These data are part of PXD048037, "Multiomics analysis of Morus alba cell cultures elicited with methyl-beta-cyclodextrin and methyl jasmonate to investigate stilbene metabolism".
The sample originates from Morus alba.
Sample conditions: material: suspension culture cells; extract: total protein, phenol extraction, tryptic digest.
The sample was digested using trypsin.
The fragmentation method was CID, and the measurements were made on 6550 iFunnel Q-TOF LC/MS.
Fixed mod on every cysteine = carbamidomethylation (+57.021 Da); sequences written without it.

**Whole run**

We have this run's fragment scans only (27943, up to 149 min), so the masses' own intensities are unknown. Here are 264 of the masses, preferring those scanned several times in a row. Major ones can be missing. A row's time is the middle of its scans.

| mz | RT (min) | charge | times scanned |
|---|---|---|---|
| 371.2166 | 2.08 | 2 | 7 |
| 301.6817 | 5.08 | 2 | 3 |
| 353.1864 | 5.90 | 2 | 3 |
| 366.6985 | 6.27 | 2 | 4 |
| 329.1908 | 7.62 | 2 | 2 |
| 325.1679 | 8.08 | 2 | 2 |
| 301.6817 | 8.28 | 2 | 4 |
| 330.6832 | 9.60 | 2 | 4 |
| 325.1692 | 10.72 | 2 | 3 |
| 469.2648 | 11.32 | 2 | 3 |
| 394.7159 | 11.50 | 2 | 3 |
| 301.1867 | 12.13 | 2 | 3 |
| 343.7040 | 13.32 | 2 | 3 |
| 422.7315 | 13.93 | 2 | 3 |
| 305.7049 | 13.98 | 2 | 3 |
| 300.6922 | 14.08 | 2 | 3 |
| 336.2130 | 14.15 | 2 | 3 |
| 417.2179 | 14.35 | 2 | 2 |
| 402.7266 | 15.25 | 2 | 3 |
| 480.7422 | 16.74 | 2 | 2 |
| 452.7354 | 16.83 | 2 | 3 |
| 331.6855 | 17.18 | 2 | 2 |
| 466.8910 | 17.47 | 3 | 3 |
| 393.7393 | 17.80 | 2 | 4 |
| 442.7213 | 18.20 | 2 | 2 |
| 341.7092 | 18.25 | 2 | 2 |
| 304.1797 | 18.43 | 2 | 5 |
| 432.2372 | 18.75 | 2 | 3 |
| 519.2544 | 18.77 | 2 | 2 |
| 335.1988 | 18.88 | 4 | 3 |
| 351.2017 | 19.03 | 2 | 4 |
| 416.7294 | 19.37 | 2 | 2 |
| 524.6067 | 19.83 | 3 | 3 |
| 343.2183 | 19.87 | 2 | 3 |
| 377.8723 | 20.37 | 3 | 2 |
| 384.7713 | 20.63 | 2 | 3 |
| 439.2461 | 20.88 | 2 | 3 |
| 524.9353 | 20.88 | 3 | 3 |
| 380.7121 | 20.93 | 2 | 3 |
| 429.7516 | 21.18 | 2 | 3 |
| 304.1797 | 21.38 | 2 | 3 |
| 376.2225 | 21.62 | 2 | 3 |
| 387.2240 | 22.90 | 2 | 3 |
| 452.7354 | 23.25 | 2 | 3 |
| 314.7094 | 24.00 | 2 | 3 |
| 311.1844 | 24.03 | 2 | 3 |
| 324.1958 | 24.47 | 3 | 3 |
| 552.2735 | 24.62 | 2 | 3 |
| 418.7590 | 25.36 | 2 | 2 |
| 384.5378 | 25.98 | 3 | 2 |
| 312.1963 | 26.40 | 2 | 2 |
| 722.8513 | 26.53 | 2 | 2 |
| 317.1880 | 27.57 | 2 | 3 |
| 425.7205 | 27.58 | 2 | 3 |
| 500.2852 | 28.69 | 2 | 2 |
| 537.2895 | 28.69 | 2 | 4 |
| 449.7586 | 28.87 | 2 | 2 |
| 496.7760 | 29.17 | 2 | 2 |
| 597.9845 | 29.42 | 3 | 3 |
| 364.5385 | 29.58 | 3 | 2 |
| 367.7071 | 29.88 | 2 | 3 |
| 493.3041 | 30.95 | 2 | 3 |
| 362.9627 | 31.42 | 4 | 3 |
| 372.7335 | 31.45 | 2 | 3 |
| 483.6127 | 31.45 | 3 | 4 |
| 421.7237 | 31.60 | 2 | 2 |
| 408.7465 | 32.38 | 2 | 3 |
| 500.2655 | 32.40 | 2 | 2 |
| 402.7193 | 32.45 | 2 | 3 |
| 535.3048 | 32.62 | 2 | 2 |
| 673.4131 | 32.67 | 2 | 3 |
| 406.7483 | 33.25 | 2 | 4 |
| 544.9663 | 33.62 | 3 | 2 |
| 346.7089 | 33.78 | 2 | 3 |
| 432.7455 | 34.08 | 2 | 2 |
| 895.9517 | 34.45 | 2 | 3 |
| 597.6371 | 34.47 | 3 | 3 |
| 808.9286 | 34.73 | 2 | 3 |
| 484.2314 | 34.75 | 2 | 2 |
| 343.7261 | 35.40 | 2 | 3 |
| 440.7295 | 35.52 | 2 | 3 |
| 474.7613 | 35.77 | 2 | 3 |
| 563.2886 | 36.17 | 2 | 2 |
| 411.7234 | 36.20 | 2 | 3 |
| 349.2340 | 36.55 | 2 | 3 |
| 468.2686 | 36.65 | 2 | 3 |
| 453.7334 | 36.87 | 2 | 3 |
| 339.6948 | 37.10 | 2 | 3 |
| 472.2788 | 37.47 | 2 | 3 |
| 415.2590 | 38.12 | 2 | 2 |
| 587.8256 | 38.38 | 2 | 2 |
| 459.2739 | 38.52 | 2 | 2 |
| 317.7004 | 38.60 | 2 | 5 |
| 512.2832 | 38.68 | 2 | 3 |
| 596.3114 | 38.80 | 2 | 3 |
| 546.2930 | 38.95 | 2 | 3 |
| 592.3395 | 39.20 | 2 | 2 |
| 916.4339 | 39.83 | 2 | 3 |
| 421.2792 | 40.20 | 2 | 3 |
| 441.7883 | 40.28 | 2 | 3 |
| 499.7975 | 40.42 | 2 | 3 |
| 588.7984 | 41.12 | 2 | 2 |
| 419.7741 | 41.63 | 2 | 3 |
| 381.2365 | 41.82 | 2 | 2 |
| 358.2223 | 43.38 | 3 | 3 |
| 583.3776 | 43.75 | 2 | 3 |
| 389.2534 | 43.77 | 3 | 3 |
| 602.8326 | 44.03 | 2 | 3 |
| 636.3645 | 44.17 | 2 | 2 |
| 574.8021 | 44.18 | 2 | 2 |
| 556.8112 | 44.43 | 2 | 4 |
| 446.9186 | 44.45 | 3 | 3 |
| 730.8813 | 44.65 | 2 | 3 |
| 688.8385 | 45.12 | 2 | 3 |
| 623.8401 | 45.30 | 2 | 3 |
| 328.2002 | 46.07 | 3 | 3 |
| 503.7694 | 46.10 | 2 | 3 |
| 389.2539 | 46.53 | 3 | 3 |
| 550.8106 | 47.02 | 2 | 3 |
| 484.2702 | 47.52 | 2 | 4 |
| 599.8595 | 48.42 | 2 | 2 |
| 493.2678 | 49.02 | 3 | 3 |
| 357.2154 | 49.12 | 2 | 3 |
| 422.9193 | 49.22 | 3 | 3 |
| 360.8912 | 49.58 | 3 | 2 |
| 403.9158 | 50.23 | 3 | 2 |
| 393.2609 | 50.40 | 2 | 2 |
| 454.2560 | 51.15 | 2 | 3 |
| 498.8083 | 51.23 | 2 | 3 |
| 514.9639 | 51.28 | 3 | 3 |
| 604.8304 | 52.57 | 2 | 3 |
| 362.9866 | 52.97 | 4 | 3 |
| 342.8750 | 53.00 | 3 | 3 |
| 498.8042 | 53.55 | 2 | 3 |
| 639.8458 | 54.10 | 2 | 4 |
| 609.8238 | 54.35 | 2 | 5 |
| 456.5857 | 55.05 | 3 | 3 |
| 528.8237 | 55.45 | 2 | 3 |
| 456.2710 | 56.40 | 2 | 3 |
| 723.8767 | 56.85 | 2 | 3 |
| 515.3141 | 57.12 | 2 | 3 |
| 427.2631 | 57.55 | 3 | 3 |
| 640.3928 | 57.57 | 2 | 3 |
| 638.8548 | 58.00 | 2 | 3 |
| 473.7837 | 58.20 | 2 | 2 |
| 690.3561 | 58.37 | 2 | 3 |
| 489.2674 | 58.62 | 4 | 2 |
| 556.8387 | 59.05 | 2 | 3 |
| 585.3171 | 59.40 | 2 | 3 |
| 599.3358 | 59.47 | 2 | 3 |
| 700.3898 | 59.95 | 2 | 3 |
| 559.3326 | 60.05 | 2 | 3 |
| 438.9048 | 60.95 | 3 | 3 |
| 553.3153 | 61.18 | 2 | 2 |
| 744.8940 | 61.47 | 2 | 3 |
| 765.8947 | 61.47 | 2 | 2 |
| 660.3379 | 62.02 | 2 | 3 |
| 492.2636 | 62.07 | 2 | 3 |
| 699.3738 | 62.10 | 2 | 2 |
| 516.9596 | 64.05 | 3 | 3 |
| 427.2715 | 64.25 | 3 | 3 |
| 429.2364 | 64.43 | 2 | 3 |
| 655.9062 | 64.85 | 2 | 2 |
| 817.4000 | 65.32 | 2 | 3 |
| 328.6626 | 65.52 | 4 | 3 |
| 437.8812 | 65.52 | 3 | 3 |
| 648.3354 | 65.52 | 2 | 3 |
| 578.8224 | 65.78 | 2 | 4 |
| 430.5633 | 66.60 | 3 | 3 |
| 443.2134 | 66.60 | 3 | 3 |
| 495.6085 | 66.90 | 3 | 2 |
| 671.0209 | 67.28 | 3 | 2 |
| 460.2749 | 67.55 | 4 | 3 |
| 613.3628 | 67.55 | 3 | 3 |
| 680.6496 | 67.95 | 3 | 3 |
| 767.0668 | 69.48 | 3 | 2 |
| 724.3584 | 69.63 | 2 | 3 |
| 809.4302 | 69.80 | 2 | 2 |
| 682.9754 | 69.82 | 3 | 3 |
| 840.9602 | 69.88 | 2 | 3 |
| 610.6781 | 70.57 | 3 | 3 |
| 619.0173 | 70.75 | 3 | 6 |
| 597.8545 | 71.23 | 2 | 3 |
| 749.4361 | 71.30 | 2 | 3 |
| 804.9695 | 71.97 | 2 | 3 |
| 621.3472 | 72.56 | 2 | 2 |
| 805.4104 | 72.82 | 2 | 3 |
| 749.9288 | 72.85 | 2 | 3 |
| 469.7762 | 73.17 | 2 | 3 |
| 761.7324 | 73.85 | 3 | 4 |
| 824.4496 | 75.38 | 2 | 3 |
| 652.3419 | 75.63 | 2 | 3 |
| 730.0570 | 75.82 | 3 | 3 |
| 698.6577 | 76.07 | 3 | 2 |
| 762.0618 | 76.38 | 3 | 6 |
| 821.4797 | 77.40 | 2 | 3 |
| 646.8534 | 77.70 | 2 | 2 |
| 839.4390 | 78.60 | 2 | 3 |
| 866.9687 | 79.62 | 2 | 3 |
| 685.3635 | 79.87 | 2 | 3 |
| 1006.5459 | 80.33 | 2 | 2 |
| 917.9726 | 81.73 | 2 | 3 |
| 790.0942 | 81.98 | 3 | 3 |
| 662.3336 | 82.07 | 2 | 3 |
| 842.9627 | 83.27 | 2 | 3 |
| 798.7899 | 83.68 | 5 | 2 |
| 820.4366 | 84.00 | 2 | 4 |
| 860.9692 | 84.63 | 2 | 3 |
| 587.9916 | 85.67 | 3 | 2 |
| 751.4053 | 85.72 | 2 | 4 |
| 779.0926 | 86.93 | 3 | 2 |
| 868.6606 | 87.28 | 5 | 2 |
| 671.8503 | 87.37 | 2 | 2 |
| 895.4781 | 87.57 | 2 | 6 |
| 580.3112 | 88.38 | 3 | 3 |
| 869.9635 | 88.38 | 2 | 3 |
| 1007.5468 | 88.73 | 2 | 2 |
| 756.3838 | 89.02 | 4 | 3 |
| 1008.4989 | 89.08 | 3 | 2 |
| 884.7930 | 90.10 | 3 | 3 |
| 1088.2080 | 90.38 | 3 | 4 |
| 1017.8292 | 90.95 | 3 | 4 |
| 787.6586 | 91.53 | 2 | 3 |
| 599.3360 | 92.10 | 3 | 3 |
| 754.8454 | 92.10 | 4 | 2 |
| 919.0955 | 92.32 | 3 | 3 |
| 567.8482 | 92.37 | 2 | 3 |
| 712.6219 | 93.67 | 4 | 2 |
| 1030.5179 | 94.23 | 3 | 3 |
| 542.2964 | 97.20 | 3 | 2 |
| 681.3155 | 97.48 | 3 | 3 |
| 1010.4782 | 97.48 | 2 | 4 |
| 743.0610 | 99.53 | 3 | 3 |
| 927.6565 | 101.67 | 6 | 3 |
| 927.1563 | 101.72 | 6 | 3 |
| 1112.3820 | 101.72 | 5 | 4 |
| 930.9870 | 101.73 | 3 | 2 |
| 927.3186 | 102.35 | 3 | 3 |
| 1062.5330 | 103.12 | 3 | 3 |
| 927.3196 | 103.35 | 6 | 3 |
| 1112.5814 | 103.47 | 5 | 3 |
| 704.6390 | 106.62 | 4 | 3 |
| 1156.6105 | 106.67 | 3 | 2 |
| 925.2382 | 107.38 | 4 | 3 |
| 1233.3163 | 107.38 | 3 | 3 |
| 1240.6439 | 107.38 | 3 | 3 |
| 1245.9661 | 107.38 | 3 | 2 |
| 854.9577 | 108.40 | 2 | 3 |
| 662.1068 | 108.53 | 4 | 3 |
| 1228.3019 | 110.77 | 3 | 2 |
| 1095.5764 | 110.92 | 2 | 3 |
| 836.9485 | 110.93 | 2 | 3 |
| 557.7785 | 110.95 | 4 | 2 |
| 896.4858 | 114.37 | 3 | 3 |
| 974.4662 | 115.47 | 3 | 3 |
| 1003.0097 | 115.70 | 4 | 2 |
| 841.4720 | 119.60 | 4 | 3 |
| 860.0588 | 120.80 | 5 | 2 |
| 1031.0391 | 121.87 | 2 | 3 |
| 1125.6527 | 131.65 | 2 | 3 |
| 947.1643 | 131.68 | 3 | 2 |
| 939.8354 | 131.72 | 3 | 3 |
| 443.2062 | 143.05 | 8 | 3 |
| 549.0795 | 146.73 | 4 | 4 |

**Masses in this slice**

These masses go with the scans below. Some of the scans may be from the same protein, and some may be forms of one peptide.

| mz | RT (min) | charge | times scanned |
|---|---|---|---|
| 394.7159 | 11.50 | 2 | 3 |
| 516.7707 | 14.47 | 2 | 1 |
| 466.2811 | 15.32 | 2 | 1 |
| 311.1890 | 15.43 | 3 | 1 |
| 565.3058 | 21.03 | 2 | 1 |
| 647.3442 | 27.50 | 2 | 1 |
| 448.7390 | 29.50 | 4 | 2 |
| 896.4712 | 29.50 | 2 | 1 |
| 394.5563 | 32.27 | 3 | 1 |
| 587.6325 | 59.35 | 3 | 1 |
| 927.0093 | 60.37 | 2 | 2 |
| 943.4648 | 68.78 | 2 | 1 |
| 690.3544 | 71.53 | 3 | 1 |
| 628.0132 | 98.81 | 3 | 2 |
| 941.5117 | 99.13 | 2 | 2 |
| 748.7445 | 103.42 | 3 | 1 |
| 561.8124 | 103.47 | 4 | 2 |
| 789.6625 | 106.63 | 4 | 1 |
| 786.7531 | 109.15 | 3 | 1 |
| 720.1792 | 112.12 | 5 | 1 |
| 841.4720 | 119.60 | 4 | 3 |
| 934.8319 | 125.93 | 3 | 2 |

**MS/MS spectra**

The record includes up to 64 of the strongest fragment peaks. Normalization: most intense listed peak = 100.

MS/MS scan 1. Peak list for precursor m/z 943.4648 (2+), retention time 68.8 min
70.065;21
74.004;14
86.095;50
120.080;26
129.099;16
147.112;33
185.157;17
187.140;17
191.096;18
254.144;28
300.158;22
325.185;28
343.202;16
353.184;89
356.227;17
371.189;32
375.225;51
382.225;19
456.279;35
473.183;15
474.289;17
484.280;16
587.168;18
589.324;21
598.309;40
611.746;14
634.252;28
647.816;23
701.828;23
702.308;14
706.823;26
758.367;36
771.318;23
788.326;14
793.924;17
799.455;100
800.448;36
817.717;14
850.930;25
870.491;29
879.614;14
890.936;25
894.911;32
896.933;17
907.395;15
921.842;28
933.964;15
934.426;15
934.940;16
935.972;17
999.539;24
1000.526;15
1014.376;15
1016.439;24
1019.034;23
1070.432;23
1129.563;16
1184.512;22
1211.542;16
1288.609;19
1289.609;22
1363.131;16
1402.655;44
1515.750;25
Call: EGLALNCEEAPLDVDIK, 99%
Peak annotations:
y1	147.112
y3	375.225
y4	474.289
y5	589.324
y7	799.455
y8	870.491
y9	999.539
y11	1288.609
y12	1402.655
y12 2+	701.828
y13	1515.750
y13 2+	758.367
b3	300.158
b4	371.189
b5	484.280
b6	598.309
b9	1016.439
b11	1184.512
y4-H2O	456.279
b4-H2O	353.184
b10-NH3	1070.432
precursor-NH3 2+	934.940
imm P	70.065
imm L/I	86.095
y11 isotope	1289.609

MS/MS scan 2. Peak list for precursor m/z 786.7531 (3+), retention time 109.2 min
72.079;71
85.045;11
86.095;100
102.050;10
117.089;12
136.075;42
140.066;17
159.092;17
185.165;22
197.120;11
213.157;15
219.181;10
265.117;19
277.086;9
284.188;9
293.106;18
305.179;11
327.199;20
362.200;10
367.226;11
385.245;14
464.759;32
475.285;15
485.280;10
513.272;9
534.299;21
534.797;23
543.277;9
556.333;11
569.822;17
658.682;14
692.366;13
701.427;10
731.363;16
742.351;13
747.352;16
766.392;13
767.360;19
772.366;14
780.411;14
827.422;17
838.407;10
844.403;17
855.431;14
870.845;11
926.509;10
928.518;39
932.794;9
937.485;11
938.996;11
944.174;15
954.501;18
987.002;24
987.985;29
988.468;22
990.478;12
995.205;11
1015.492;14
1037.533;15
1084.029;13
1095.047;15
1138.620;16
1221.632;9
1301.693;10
Call: VLNWDNIVLAYEPVWAIGTGK, 99%
Peak annotations:
y3	305.179
y4	362.200
y5	475.285
y9	928.518
y9 2+	464.759
b2	213.157
b3	327.199
b4	513.272
b6	742.351
b7	855.431
b8	954.501
b10	1138.620
b11	1301.693
b7-NH3	838.407
b8-NH3	937.485
a2	185.165
a4	485.280
imm V	72.079
imm L/I	86.095
imm Y	136.075
imm W	159.092

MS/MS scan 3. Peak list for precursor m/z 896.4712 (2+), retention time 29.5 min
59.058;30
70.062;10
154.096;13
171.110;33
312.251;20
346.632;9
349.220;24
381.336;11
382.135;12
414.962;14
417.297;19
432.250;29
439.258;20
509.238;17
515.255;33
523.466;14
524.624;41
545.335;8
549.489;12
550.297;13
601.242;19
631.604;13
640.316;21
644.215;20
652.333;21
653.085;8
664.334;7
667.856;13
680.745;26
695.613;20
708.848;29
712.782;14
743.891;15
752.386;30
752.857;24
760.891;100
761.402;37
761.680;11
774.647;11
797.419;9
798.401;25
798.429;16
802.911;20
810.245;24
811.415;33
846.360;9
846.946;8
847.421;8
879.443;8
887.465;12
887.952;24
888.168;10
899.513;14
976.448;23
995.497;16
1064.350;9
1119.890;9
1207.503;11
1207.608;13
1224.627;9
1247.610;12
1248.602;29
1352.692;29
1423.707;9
Call: VATPAQAQEVHDELRK, 99%
Peak annotations:
y4	545.335
y6	797.419
y10	1224.627
y11	1352.692
y12	1423.707
y13 2+	760.891
y14 2+	811.415
y15 2+	846.946
b2	171.110
b10	995.497
b12	1247.610
y10-NH3	1207.608
y11-H2O 2+	667.856
y13-NH3 2+	752.386
y14-NH3 2+	802.911
b6-H2O	550.297
precursor-H2O 2+	887.465
precursor-NH3 2+	887.952
internal HDE	382.135

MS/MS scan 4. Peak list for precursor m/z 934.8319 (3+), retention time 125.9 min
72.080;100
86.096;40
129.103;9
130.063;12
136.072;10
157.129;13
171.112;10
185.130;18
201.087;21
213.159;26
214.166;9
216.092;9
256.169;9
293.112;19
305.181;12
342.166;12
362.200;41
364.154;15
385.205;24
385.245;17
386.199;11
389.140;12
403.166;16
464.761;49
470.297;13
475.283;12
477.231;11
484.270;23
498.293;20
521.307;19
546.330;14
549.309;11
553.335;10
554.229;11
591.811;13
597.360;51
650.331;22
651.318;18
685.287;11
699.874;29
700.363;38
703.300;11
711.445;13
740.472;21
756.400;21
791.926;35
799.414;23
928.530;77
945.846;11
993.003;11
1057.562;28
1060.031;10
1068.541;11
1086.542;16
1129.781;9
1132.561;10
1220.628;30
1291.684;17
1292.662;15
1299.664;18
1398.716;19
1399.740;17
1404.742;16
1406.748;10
Call: AIAELVSDWTNVVLAYEPVWAIGTGK, 99%
Peak annotations:
y3	305.181
y4	362.200
y5	475.283
y6	546.330
y9	928.530
y9 2+	464.761
y10	1057.562
y11	1220.628
y12	1291.684
y13	1404.742
y19 2+	1060.031
b2	185.130
b3	256.169
b4	385.205
b5	498.293
b6	597.360
b8	799.414
b10	1086.542
b12	1299.664
b13	1398.716
y1-H2O	129.103
b10-H2O	1068.541
a5	470.297
internal IG	171.112
internal AE	201.087
internal LV	213.159
internal YE	293.112
internal LAYE	477.231
imm V	72.080
imm L/I	86.096

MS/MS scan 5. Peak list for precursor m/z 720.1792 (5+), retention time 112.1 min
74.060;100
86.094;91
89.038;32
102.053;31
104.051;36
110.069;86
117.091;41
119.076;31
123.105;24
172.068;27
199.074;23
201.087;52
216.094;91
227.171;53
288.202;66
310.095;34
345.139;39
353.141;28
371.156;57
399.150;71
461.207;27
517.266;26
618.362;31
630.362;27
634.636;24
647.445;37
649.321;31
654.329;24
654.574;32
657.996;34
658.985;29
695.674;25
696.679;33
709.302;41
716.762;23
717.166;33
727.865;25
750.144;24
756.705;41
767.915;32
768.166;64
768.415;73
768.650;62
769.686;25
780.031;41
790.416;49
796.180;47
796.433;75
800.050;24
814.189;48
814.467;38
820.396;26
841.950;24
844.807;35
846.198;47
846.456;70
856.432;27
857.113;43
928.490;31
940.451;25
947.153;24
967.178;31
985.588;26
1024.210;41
Call: TNEAIATAHELAMSAGHAQFTPLHLAVALINDLR, 60%; something else, 40%
Peak annotations:
y2	288.202
y4	517.266
y5	630.362
y7	814.467
b2	216.094
b3	345.139
b2-NH3	199.074
b4-NH3	399.150
a1	74.060
precursor-NH3 5+	716.762
imm L/I	86.094
imm E	102.053
imm M	104.051
imm H	110.069

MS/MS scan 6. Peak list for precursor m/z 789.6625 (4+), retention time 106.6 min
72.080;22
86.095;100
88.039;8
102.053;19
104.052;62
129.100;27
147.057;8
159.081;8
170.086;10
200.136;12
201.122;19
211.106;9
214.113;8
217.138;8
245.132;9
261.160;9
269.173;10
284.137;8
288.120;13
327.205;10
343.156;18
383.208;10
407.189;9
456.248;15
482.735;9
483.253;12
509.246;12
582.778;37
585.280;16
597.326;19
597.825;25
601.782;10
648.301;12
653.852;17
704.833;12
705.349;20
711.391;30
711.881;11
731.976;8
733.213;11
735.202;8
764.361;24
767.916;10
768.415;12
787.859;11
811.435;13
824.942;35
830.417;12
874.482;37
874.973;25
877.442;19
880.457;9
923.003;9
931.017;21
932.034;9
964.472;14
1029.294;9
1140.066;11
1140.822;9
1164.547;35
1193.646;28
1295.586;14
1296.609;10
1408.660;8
Call: KGGAYTGEISAEMLVNLDIPWVIIGHSER, 90%
Peak annotations:
y5	585.280
y7	811.435
y10	1193.646
y10 2+	597.326
y12 2+	711.391
y13 2+	767.916
y14 2+	824.942
y15 2+	874.482
y16 2+	931.017
b8	764.361
b9	877.442
b10	964.472
b10 2+	482.735
b12	1164.547
b12 2+	582.778
b13	1295.586
b13 2+	648.301
b14	1408.660
b14 2+	704.833
y5-H2O 2+	284.137
b11-H2O 2+	509.246
internal IS	201.122
internal ML-CO	217.138
internal ML	245.132
internal TGE	288.120
internal PWV	383.208
imm V	72.080
imm L/I	86.095
imm D	88.039
imm M	104.052
y10 2+ isotope	597.825
y13 2+ isotope	768.415

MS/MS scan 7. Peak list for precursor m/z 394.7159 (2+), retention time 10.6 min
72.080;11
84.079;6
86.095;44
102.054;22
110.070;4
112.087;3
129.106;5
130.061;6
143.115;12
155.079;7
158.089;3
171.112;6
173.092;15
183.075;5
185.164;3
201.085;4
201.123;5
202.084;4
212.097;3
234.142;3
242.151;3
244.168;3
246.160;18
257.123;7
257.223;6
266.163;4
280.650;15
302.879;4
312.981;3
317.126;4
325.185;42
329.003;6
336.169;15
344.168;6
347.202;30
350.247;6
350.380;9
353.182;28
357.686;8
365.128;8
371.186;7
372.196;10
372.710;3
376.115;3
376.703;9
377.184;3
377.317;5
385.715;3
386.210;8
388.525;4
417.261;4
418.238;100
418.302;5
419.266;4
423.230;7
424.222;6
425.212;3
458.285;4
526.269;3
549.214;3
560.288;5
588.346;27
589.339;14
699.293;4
Call: EAGIATAR, 95%
Peak annotations:
y2	246.160
y3	347.202
y4	418.238
y5 2+	266.163
y6	588.346
b2	201.085
b4	371.186
y1-NH3	158.089
b2-H2O	183.075
b4-H2O	353.182
b5-H2O	424.222
a1	102.054
a2	173.092
precursor-H2O 2+	385.715
precursor-NH3 2+	386.210
internal GI-CO	143.115
internal GI	171.112
internal AGI	242.151
imm L/I	86.095
imm R-NH3	112.087

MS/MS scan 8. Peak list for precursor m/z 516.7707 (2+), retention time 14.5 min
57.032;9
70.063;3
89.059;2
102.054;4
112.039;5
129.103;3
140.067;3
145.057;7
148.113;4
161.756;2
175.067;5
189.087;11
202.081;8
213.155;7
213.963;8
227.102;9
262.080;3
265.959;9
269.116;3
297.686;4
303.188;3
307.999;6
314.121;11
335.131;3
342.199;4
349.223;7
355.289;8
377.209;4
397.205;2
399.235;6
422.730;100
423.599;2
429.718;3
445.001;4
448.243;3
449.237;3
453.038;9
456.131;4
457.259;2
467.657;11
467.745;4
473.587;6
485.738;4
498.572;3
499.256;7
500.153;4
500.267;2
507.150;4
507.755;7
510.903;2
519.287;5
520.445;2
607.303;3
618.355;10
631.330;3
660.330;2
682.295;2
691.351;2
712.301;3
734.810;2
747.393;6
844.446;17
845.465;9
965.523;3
Call: TSPEVAATTR, 99%
Peak annotations:
y3	377.209
y4	448.243
y5	519.287
y6	618.355
y7	747.393
y8	844.446
y8 2+	422.730
b2	189.087
precursor-H2O 2+	507.755
internal PEVA	397.205
imm P	70.063
imm E	102.054

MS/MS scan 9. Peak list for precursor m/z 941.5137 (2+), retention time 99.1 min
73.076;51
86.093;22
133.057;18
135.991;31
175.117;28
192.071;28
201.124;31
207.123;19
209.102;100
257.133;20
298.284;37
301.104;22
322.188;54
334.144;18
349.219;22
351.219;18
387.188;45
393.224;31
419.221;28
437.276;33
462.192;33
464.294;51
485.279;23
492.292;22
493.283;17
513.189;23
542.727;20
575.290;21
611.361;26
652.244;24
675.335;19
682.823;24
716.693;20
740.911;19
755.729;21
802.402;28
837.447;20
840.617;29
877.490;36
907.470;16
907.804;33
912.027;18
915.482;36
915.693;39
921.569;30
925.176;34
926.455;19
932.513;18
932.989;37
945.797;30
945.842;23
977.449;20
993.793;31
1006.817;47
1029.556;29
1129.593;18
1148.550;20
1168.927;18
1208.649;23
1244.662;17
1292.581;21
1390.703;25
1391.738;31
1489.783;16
Call: AHIAVFNTLLQVLDDGR, 99%
Peak annotations:
y1	175.117
y4	462.192
y5	575.290
y7	802.402
y8	915.482
y13	1489.783
b2	209.102
b3	322.188
b4	393.224
b5	492.292
b8-NH3 2+	419.221
a5	464.294
precursor-H2O 2+	932.513
precursor-NH3 2+	932.989
imm L/I	86.093

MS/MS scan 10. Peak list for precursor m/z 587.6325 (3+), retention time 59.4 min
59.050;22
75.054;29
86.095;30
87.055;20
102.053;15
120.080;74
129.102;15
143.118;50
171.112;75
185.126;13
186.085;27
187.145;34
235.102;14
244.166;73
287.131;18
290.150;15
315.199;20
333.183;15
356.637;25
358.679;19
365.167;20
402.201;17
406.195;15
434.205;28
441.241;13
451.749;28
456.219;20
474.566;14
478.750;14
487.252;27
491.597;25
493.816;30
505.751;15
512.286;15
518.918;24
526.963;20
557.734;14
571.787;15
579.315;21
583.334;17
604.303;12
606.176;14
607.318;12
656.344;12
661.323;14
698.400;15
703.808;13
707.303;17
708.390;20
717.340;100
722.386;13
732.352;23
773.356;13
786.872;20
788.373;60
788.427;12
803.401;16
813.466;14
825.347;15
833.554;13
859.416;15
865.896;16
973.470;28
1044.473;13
Call: GIFSQAIANAAGSEEAPK, 90%
Peak annotations:
y2	244.166
y3	315.199
y7	717.340
y8	788.373
y9	859.416
y10	973.470
b2	171.112
b6	604.303
b8	788.427
y1-H2O	129.102
y16-H2O 2+	786.872
a2	143.118
internal SQA	287.131
imm L/I	86.095
imm N	87.055
imm E	102.053
imm F	120.080

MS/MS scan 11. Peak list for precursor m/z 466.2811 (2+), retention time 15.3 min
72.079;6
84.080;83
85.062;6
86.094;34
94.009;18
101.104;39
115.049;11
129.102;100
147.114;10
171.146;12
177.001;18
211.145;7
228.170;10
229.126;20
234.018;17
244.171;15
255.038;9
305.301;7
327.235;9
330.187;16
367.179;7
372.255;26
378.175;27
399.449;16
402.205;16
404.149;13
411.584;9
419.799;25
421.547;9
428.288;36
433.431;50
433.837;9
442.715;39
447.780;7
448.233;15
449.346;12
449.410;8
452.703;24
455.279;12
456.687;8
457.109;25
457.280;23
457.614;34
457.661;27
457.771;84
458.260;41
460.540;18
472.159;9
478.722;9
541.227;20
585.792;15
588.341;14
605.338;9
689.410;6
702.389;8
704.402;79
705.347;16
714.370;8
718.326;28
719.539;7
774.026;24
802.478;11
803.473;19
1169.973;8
Call: KVVTELSR, 90%
Peak annotations:
y6	704.402
y7	803.473
b2	228.170
b3	327.235
b4	428.288
b2-NH3	211.145
precursor-H2O 2+	457.280
precursor-NH3 2+	457.771
imm V	72.079
imm K-NH3	84.080
imm L/I	86.094

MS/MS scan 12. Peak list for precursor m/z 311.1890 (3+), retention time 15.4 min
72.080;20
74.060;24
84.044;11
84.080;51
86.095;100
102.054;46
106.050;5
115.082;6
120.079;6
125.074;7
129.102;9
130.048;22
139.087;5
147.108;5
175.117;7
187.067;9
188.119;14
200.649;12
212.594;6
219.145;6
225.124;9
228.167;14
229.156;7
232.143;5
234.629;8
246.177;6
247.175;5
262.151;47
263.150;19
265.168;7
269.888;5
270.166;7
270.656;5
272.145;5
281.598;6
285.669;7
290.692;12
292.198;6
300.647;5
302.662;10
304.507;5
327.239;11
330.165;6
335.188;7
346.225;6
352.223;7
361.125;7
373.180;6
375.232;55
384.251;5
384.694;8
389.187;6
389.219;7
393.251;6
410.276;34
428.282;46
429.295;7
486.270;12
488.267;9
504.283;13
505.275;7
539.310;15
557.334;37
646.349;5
Same neutral mass as scan 11, in a different charge state and at about the same time. The peaks in common include that scan's b2, b3 and b4.
Call: KVVTELSR, 90%
Peak annotations:
y1	175.117
y2	262.151
y3	375.232
y3 2+	188.119
y4	504.283
b2	228.167
b3	327.239
b4	428.282
b5	557.334
y4-H2O	486.270
b4-H2O	410.276
b5-H2O	539.310
b5-H2O 2+	270.166
b5-NH3 2+	270.656
internal VTE	330.165
imm V	72.080
imm T	74.060
imm E-H2O	84.044
imm K-NH3	84.080
imm L/I	86.095
imm E	102.054

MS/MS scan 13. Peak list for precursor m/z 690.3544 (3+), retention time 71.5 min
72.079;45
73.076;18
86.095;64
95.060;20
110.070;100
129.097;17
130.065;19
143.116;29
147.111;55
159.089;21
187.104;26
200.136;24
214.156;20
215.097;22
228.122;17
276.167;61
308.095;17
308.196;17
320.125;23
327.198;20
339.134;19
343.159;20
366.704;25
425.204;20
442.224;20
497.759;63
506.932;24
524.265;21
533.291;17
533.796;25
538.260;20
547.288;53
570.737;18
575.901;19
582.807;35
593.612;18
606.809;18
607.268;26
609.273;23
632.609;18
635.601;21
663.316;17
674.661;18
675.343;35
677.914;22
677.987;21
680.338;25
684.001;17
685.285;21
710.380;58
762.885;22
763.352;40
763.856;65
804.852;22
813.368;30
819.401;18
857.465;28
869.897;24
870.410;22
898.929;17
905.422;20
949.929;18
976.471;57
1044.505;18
Call: [Formyl]-SLLRPDFHVAAQNCWVK, 20%; S[Formyl]LLRPDFHVAAQNCWVK, 10%; something else, 70%
These differ only in where the modification sits.
Peak annotations (best match):
y1	147.111
y7	905.422
y8	976.471
y10 2+	606.809
y11 2+	680.338
b6	710.380
b7	857.465
b8 2+	497.759
b9 2+	547.288
b10 2+	582.807
b14 2+	819.401
imm V	72.079
imm L/I	86.095
imm H	110.070
imm W	159.089

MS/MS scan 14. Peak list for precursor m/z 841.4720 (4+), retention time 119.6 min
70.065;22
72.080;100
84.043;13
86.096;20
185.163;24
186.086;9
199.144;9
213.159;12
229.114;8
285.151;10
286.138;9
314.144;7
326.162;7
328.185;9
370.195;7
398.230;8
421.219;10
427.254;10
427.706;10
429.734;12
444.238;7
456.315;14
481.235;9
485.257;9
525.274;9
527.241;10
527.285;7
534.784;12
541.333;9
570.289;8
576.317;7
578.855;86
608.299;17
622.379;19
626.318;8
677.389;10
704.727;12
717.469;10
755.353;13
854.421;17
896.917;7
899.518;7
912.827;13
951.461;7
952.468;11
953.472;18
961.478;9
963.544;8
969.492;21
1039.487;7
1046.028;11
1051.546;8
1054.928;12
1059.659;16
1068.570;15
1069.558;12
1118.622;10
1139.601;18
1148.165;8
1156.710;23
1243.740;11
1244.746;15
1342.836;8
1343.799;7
Call: IVNTLNEGQVPSQDVVEVVVSPPFVFLPLVK, 90%
Peak annotations:
y4	456.315
y9	1059.659
y10	1156.710
y10 2+	578.855
y11	1243.740
y11 2+	622.379
y12	1342.836
y21 2+	1148.165
b2	213.159
b5	541.333
b9	969.492
b10	1068.570
b9-NH3	952.468
b10-NH3	1051.546
a2	185.163
internal GQ	186.086
internal VV	199.144
internal VVE	328.185
internal VVEV	427.254
internal PSQDV	527.241
imm P	70.065
imm V	72.080
imm E-H2O	84.043
imm L/I	86.096
y11 isotope	1244.746

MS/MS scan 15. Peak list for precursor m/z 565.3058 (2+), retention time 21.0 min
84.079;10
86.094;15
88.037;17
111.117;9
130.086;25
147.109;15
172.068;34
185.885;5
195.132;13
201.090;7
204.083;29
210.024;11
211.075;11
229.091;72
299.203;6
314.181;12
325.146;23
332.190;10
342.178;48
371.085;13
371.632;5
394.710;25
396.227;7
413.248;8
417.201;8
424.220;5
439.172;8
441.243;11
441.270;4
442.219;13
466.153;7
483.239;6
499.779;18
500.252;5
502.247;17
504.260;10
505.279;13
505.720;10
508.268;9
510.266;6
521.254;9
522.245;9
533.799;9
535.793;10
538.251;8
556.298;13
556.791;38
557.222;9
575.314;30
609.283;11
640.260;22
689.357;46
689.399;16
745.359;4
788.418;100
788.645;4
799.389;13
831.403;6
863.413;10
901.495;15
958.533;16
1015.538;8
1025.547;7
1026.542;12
Call: NGGLVNAATGQK, 90%
Peak annotations:
y1	147.109
y3	332.190
y6	575.314
y7	689.357
y8	788.418
y8 2+	394.710
y9	901.495
y10	958.533
y11	1015.538
y11 2+	508.268
b2	172.068
b3	229.091
b4	342.178
b5	441.243
y1-NH3	130.086
y3-H2O	314.181
b4-NH3	325.146
b5-NH3	424.220
b6-NH3	538.251
b7-NH3	609.283
a5	413.248
precursor-H2O 2+	556.298
precursor-NH3 2+	556.791
imm K-NH3	84.079
imm L/I	86.094

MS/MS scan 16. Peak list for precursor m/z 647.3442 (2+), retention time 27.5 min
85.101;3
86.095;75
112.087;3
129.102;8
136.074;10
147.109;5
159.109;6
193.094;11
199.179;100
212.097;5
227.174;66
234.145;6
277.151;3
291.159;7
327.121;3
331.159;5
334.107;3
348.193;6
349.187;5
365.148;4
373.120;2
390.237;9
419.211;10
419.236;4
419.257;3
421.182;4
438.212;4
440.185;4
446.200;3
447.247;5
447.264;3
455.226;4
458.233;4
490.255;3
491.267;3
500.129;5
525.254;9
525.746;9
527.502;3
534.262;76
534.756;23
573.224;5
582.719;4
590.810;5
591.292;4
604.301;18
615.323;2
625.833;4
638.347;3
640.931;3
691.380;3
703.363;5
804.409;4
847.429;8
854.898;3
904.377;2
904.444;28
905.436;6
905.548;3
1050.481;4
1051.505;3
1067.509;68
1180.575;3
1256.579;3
Call: IIYGGSVNAANSK, 99%
Peak annotations:
y2	234.145
y3	348.193
y5	490.255
y6	604.301
y7	703.363
y9	847.429
y10	904.444
y11	1067.509
y11 2+	534.262
y12	1180.575
y12 2+	590.810
b2	227.174
b3	390.237
b4	447.264
y1-H2O	129.102
y3-NH3	331.159
y11-NH3	1050.481
y11-H2O 2+	525.254
y11-NH3 2+	525.746
a2	199.179
precursor-H2O 2+	638.347
internal IY	277.151
imm L/I	86.095
imm Y	136.074

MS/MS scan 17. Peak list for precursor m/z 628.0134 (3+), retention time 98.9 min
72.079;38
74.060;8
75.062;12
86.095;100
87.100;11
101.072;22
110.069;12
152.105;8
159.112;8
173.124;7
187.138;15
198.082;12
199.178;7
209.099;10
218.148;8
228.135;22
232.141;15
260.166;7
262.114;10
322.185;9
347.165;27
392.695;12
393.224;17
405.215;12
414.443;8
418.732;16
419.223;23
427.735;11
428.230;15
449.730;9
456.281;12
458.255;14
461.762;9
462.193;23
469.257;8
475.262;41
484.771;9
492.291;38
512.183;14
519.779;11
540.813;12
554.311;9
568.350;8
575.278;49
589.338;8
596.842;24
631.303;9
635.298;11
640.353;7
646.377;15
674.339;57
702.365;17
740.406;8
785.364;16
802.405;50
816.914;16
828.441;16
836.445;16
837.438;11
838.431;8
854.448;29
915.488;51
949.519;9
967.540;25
The same neutral mass as scan 9, in a different charge state and at about the same time. Recurring here: scan 9's b2, b3, b4, b5, y4, y5, y7 and y8.
Call: AHIAVFNTLLQVLDDGR, 99%
Peak annotations:
y2	232.141
y3	347.165
y4	462.193
y5	575.278
y6	674.339
y7	802.405
y8	915.488
y8 2+	458.255
b2	209.099
b3	322.185
b4	393.224
b5	492.291
b8	854.448
b8 2+	427.735
b9	967.540
b10 2+	540.813
y7-NH3	785.364
y7-H2O 2+	392.695
y8-NH3 2+	449.730
b8-H2O	836.445
b8-NH3	837.438
b8-H2O 2+	418.732
b8-NH3 2+	419.223
b9-H2O	949.519
b9-H2O 2+	475.262
internal QV	228.135
internal TLLQ	456.281
imm V	72.079
imm T	74.060
imm L/I	86.095
imm Q	101.072
imm H	110.069

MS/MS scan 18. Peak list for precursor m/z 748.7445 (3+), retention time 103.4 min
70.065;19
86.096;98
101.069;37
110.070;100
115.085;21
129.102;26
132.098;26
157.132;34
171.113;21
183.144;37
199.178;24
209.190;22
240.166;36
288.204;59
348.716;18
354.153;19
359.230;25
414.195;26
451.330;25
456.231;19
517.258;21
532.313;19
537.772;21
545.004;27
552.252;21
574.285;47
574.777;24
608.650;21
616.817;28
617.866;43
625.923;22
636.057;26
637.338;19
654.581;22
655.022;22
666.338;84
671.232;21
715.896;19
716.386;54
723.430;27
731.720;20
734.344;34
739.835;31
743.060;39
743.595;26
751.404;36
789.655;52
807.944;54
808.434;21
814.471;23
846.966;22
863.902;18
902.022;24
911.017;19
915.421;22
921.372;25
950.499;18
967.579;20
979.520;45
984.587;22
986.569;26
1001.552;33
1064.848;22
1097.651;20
Call: SAGHAQFTPLHLAVALINDLR, 99%
Peak annotations:
y2	288.204
y7	814.471
y9	984.587
y10	1097.651
y11 2+	617.866
y16 2+	911.017
b6	552.252
b11 2+	574.285
b13 2+	666.338
b15 2+	751.404
b16 2+	807.944
y16-H2O 2+	902.022
precursor-NH3 3+	743.060
imm P	70.065
imm L/I	86.096
imm H	110.070

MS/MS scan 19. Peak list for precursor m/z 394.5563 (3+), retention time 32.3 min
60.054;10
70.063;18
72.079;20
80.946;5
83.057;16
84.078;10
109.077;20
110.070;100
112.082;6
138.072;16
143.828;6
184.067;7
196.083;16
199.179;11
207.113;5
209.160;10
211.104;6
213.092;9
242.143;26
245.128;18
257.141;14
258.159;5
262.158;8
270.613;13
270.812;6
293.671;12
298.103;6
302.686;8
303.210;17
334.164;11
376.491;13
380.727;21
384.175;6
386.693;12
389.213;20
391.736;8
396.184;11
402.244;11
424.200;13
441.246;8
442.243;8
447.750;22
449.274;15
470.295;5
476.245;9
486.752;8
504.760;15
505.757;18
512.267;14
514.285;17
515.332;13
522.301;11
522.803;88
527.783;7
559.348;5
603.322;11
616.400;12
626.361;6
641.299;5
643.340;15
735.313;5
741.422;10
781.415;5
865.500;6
Call: HFRPELLNR, 98%
Peak annotations:
y3	402.244
y4	515.332
y6	741.422
y7 2+	449.274
y8 2+	522.803
b5 2+	334.164
y5-H2O	626.361
y8-NH3 2+	514.285
a2	257.141
imm P	70.063
imm H	110.070

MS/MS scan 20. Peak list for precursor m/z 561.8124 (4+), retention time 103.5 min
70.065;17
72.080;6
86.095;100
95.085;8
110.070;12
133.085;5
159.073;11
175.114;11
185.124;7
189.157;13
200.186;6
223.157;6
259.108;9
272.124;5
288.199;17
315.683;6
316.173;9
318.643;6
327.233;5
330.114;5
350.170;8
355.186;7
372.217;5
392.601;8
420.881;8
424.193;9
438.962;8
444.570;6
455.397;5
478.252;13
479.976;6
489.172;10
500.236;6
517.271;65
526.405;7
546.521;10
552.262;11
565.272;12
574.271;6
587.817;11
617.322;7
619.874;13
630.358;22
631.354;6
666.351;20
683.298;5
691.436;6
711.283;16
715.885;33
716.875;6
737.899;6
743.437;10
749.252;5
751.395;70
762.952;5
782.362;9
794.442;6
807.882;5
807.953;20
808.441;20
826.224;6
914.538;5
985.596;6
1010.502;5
The same neutral mass as scan 18, in a different charge state and at about the same time. The peaks in common include scan 18's b6, b13 2+, b15 2+, b16 2+ and y2.
Call: SAGHAQFTPLHLAVALINDLR, 99%
Peak annotations:
y2	288.199
y4	517.271
y5	630.358
y5 2+	315.683
y6	743.437
y6 2+	372.217
y17 3+	631.354
b2	159.073
b5	424.193
b6	552.262
b7 2+	350.170
b10	1010.502
b12 3+	420.881
b13 2+	666.351
b13 3+	444.570
b14 2+	715.885
b15 2+	751.395
b16 2+	807.953
b8-H2O	782.362
b11-H2O 2+	565.272
imm P	70.065
imm V	72.080
imm L/I	86.095
imm H	110.070

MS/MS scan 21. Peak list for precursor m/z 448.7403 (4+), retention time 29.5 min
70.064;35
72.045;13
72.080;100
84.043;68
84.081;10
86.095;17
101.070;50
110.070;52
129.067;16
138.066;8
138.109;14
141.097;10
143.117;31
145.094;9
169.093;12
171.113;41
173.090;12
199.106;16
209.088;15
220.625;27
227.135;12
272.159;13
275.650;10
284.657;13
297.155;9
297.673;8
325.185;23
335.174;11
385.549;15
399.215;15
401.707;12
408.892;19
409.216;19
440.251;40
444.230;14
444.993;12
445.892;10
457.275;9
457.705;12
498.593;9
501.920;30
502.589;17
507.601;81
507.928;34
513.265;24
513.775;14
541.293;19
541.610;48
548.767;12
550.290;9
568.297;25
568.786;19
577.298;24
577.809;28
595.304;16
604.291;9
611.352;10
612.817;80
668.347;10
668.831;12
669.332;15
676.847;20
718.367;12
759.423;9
Call: VATPAQAQEVHDELRK, 90%
Peak annotations:
y6 2+	399.215
y8 2+	513.265
y9 2+	577.298
y10 2+	612.817
y11 2+	676.847
y13 3+	507.601
b2	171.113
b3	272.159
b5	440.251
y9-H2O 2+	568.297
y9-NH3 2+	568.786
b6-H2O	550.290
a2	143.117
precursor-H2O 4+	444.230
internal AT	173.090
internal TP	199.106
internal PAQ	297.155
imm P	70.064
imm V	72.080
imm E-H2O	84.043
imm K-NH3	84.081
imm L/I	86.095
imm Q	101.070
imm H	110.070

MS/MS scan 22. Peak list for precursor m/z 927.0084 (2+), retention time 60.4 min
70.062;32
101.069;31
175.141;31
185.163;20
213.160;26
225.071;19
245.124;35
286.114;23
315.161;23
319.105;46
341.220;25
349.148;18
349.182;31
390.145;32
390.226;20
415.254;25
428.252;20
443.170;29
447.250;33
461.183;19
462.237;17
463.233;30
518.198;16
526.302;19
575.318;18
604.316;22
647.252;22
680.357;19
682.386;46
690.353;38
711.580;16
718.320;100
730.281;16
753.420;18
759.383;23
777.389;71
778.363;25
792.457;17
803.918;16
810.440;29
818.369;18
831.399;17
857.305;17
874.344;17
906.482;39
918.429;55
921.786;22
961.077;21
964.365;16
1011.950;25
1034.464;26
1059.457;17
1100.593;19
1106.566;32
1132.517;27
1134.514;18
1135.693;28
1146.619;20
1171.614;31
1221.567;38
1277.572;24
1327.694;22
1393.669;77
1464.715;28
Call: VLQGQGVAGIVLPESEEK, 65%; something else, 35%
Peak annotations:
y6	718.320
y7	831.399
y10	1100.593
y11	1171.614
y13	1327.694
b2	213.160
b3	341.220
b5	526.302
b7	682.386
b8	753.420
b9	810.440
b12	1135.693
a2	185.163
imm P	70.062
imm Q	101.069

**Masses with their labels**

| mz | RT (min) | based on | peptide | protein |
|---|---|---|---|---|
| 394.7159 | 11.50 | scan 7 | EAGIATAR | Chaperone protein (W9RSC3) |
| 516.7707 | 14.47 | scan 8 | TSPEVAATTR | Triosephosphate isomerase, cytosolic (W9S728) |
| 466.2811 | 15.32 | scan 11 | KVVTELSR | Chaperone protein (W9RSC3) |
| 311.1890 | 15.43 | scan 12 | KVVTELSR | Chaperone protein (W9RSC3) |
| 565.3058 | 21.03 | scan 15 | NGGLVNAATGQK | Chaperone protein (W9RSC3) |
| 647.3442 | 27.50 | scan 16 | IIYGGSVNAANSK | Triosephosphate isomerase, cytosolic (W9S728) |
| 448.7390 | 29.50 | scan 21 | VATPAQAQEVHDELRK | Triosephosphate isomerase, cytosolic (W9S728) |
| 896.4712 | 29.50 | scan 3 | VATPAQAQEVHDELRK | Triosephosphate isomerase, cytosolic (W9S728) |
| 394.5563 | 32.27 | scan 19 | HFRPELLNR | Chaperone protein (W9RSC3) |
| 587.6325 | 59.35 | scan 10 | GIFSQAIANAAGSEEAPK | Chaperone protein (W9RSC3) |
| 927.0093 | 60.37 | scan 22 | VLQGQGVAGIVLPESEEK (uncertain) | 11S seed storage protein (W9SME0), if the peptide is right |
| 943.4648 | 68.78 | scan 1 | EGLALNCEEAPLDVDIK | 11S seed storage protein (W9SME0) |
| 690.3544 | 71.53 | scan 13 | [Formyl]-SLLRPDFHVAAQNCWVK (only a guess) | Triosephosphate isomerase, cytosolic (W9S728), if the peptide is right |
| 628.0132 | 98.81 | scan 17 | AHIAVFNTLLQVLDDGR | Chaperone protein (W9RSC3) |
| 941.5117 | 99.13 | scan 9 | AHIAVFNTLLQVLDDGR | Chaperone protein (W9RSC3) |
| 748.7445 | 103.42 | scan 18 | SAGHAQFTPLHLAVALINDLR | Chaperone protein (W9RSC3) |
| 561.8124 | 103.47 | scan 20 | SAGHAQFTPLHLAVALINDLR | Chaperone protein (W9RSC3) |
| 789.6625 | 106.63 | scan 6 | KGGAYTGEISAEMLVNLDIPWVIIGHSER | Triosephosphate isomerase, cytosolic (W9S728) |
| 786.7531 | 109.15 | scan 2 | VLNWDNIVLAYEPVWAIGTGK | a variant or close relative of Triosephosphate isomerase, cytosolic (W9S728) |
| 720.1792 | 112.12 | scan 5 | TNEAIATAHELAMSAGHAQFTPLHLAVALINDLR (uncertain) | Chaperone protein (W9RSC3), if the peptide is right |
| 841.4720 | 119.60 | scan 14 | IVNTLNEGQVPSQDVVEVVVSPPFVFLPLVK | Triosephosphate isomerase, cytosolic (W9S728) |
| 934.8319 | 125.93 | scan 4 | AIAELVSDWTNVVLAYEPVWAIGTGK | Triosephosphate isomerase, cytosolic (W9S728) |

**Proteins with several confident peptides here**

- Scans 2, 3, 4, 6, 8, 14, 16 and 21: 7 peptides of Triosephosphate isomerase, cytosolic (L484_010743, W9S728, Morus notabilis) or of its close relatives. Scan 13 may belong here too.
- Scans 7, 9, 10, 11, 12, 15, 17, 18, 19 and 20: 7 peptides of Chaperone protein (L484_004713, W9RSC3, Morus notabilis). These scans cover residues 23-61, 130-137, 683-699, 750-758, 826-833 and 864-875 of its 911 residues. Scan 5 may belong here too.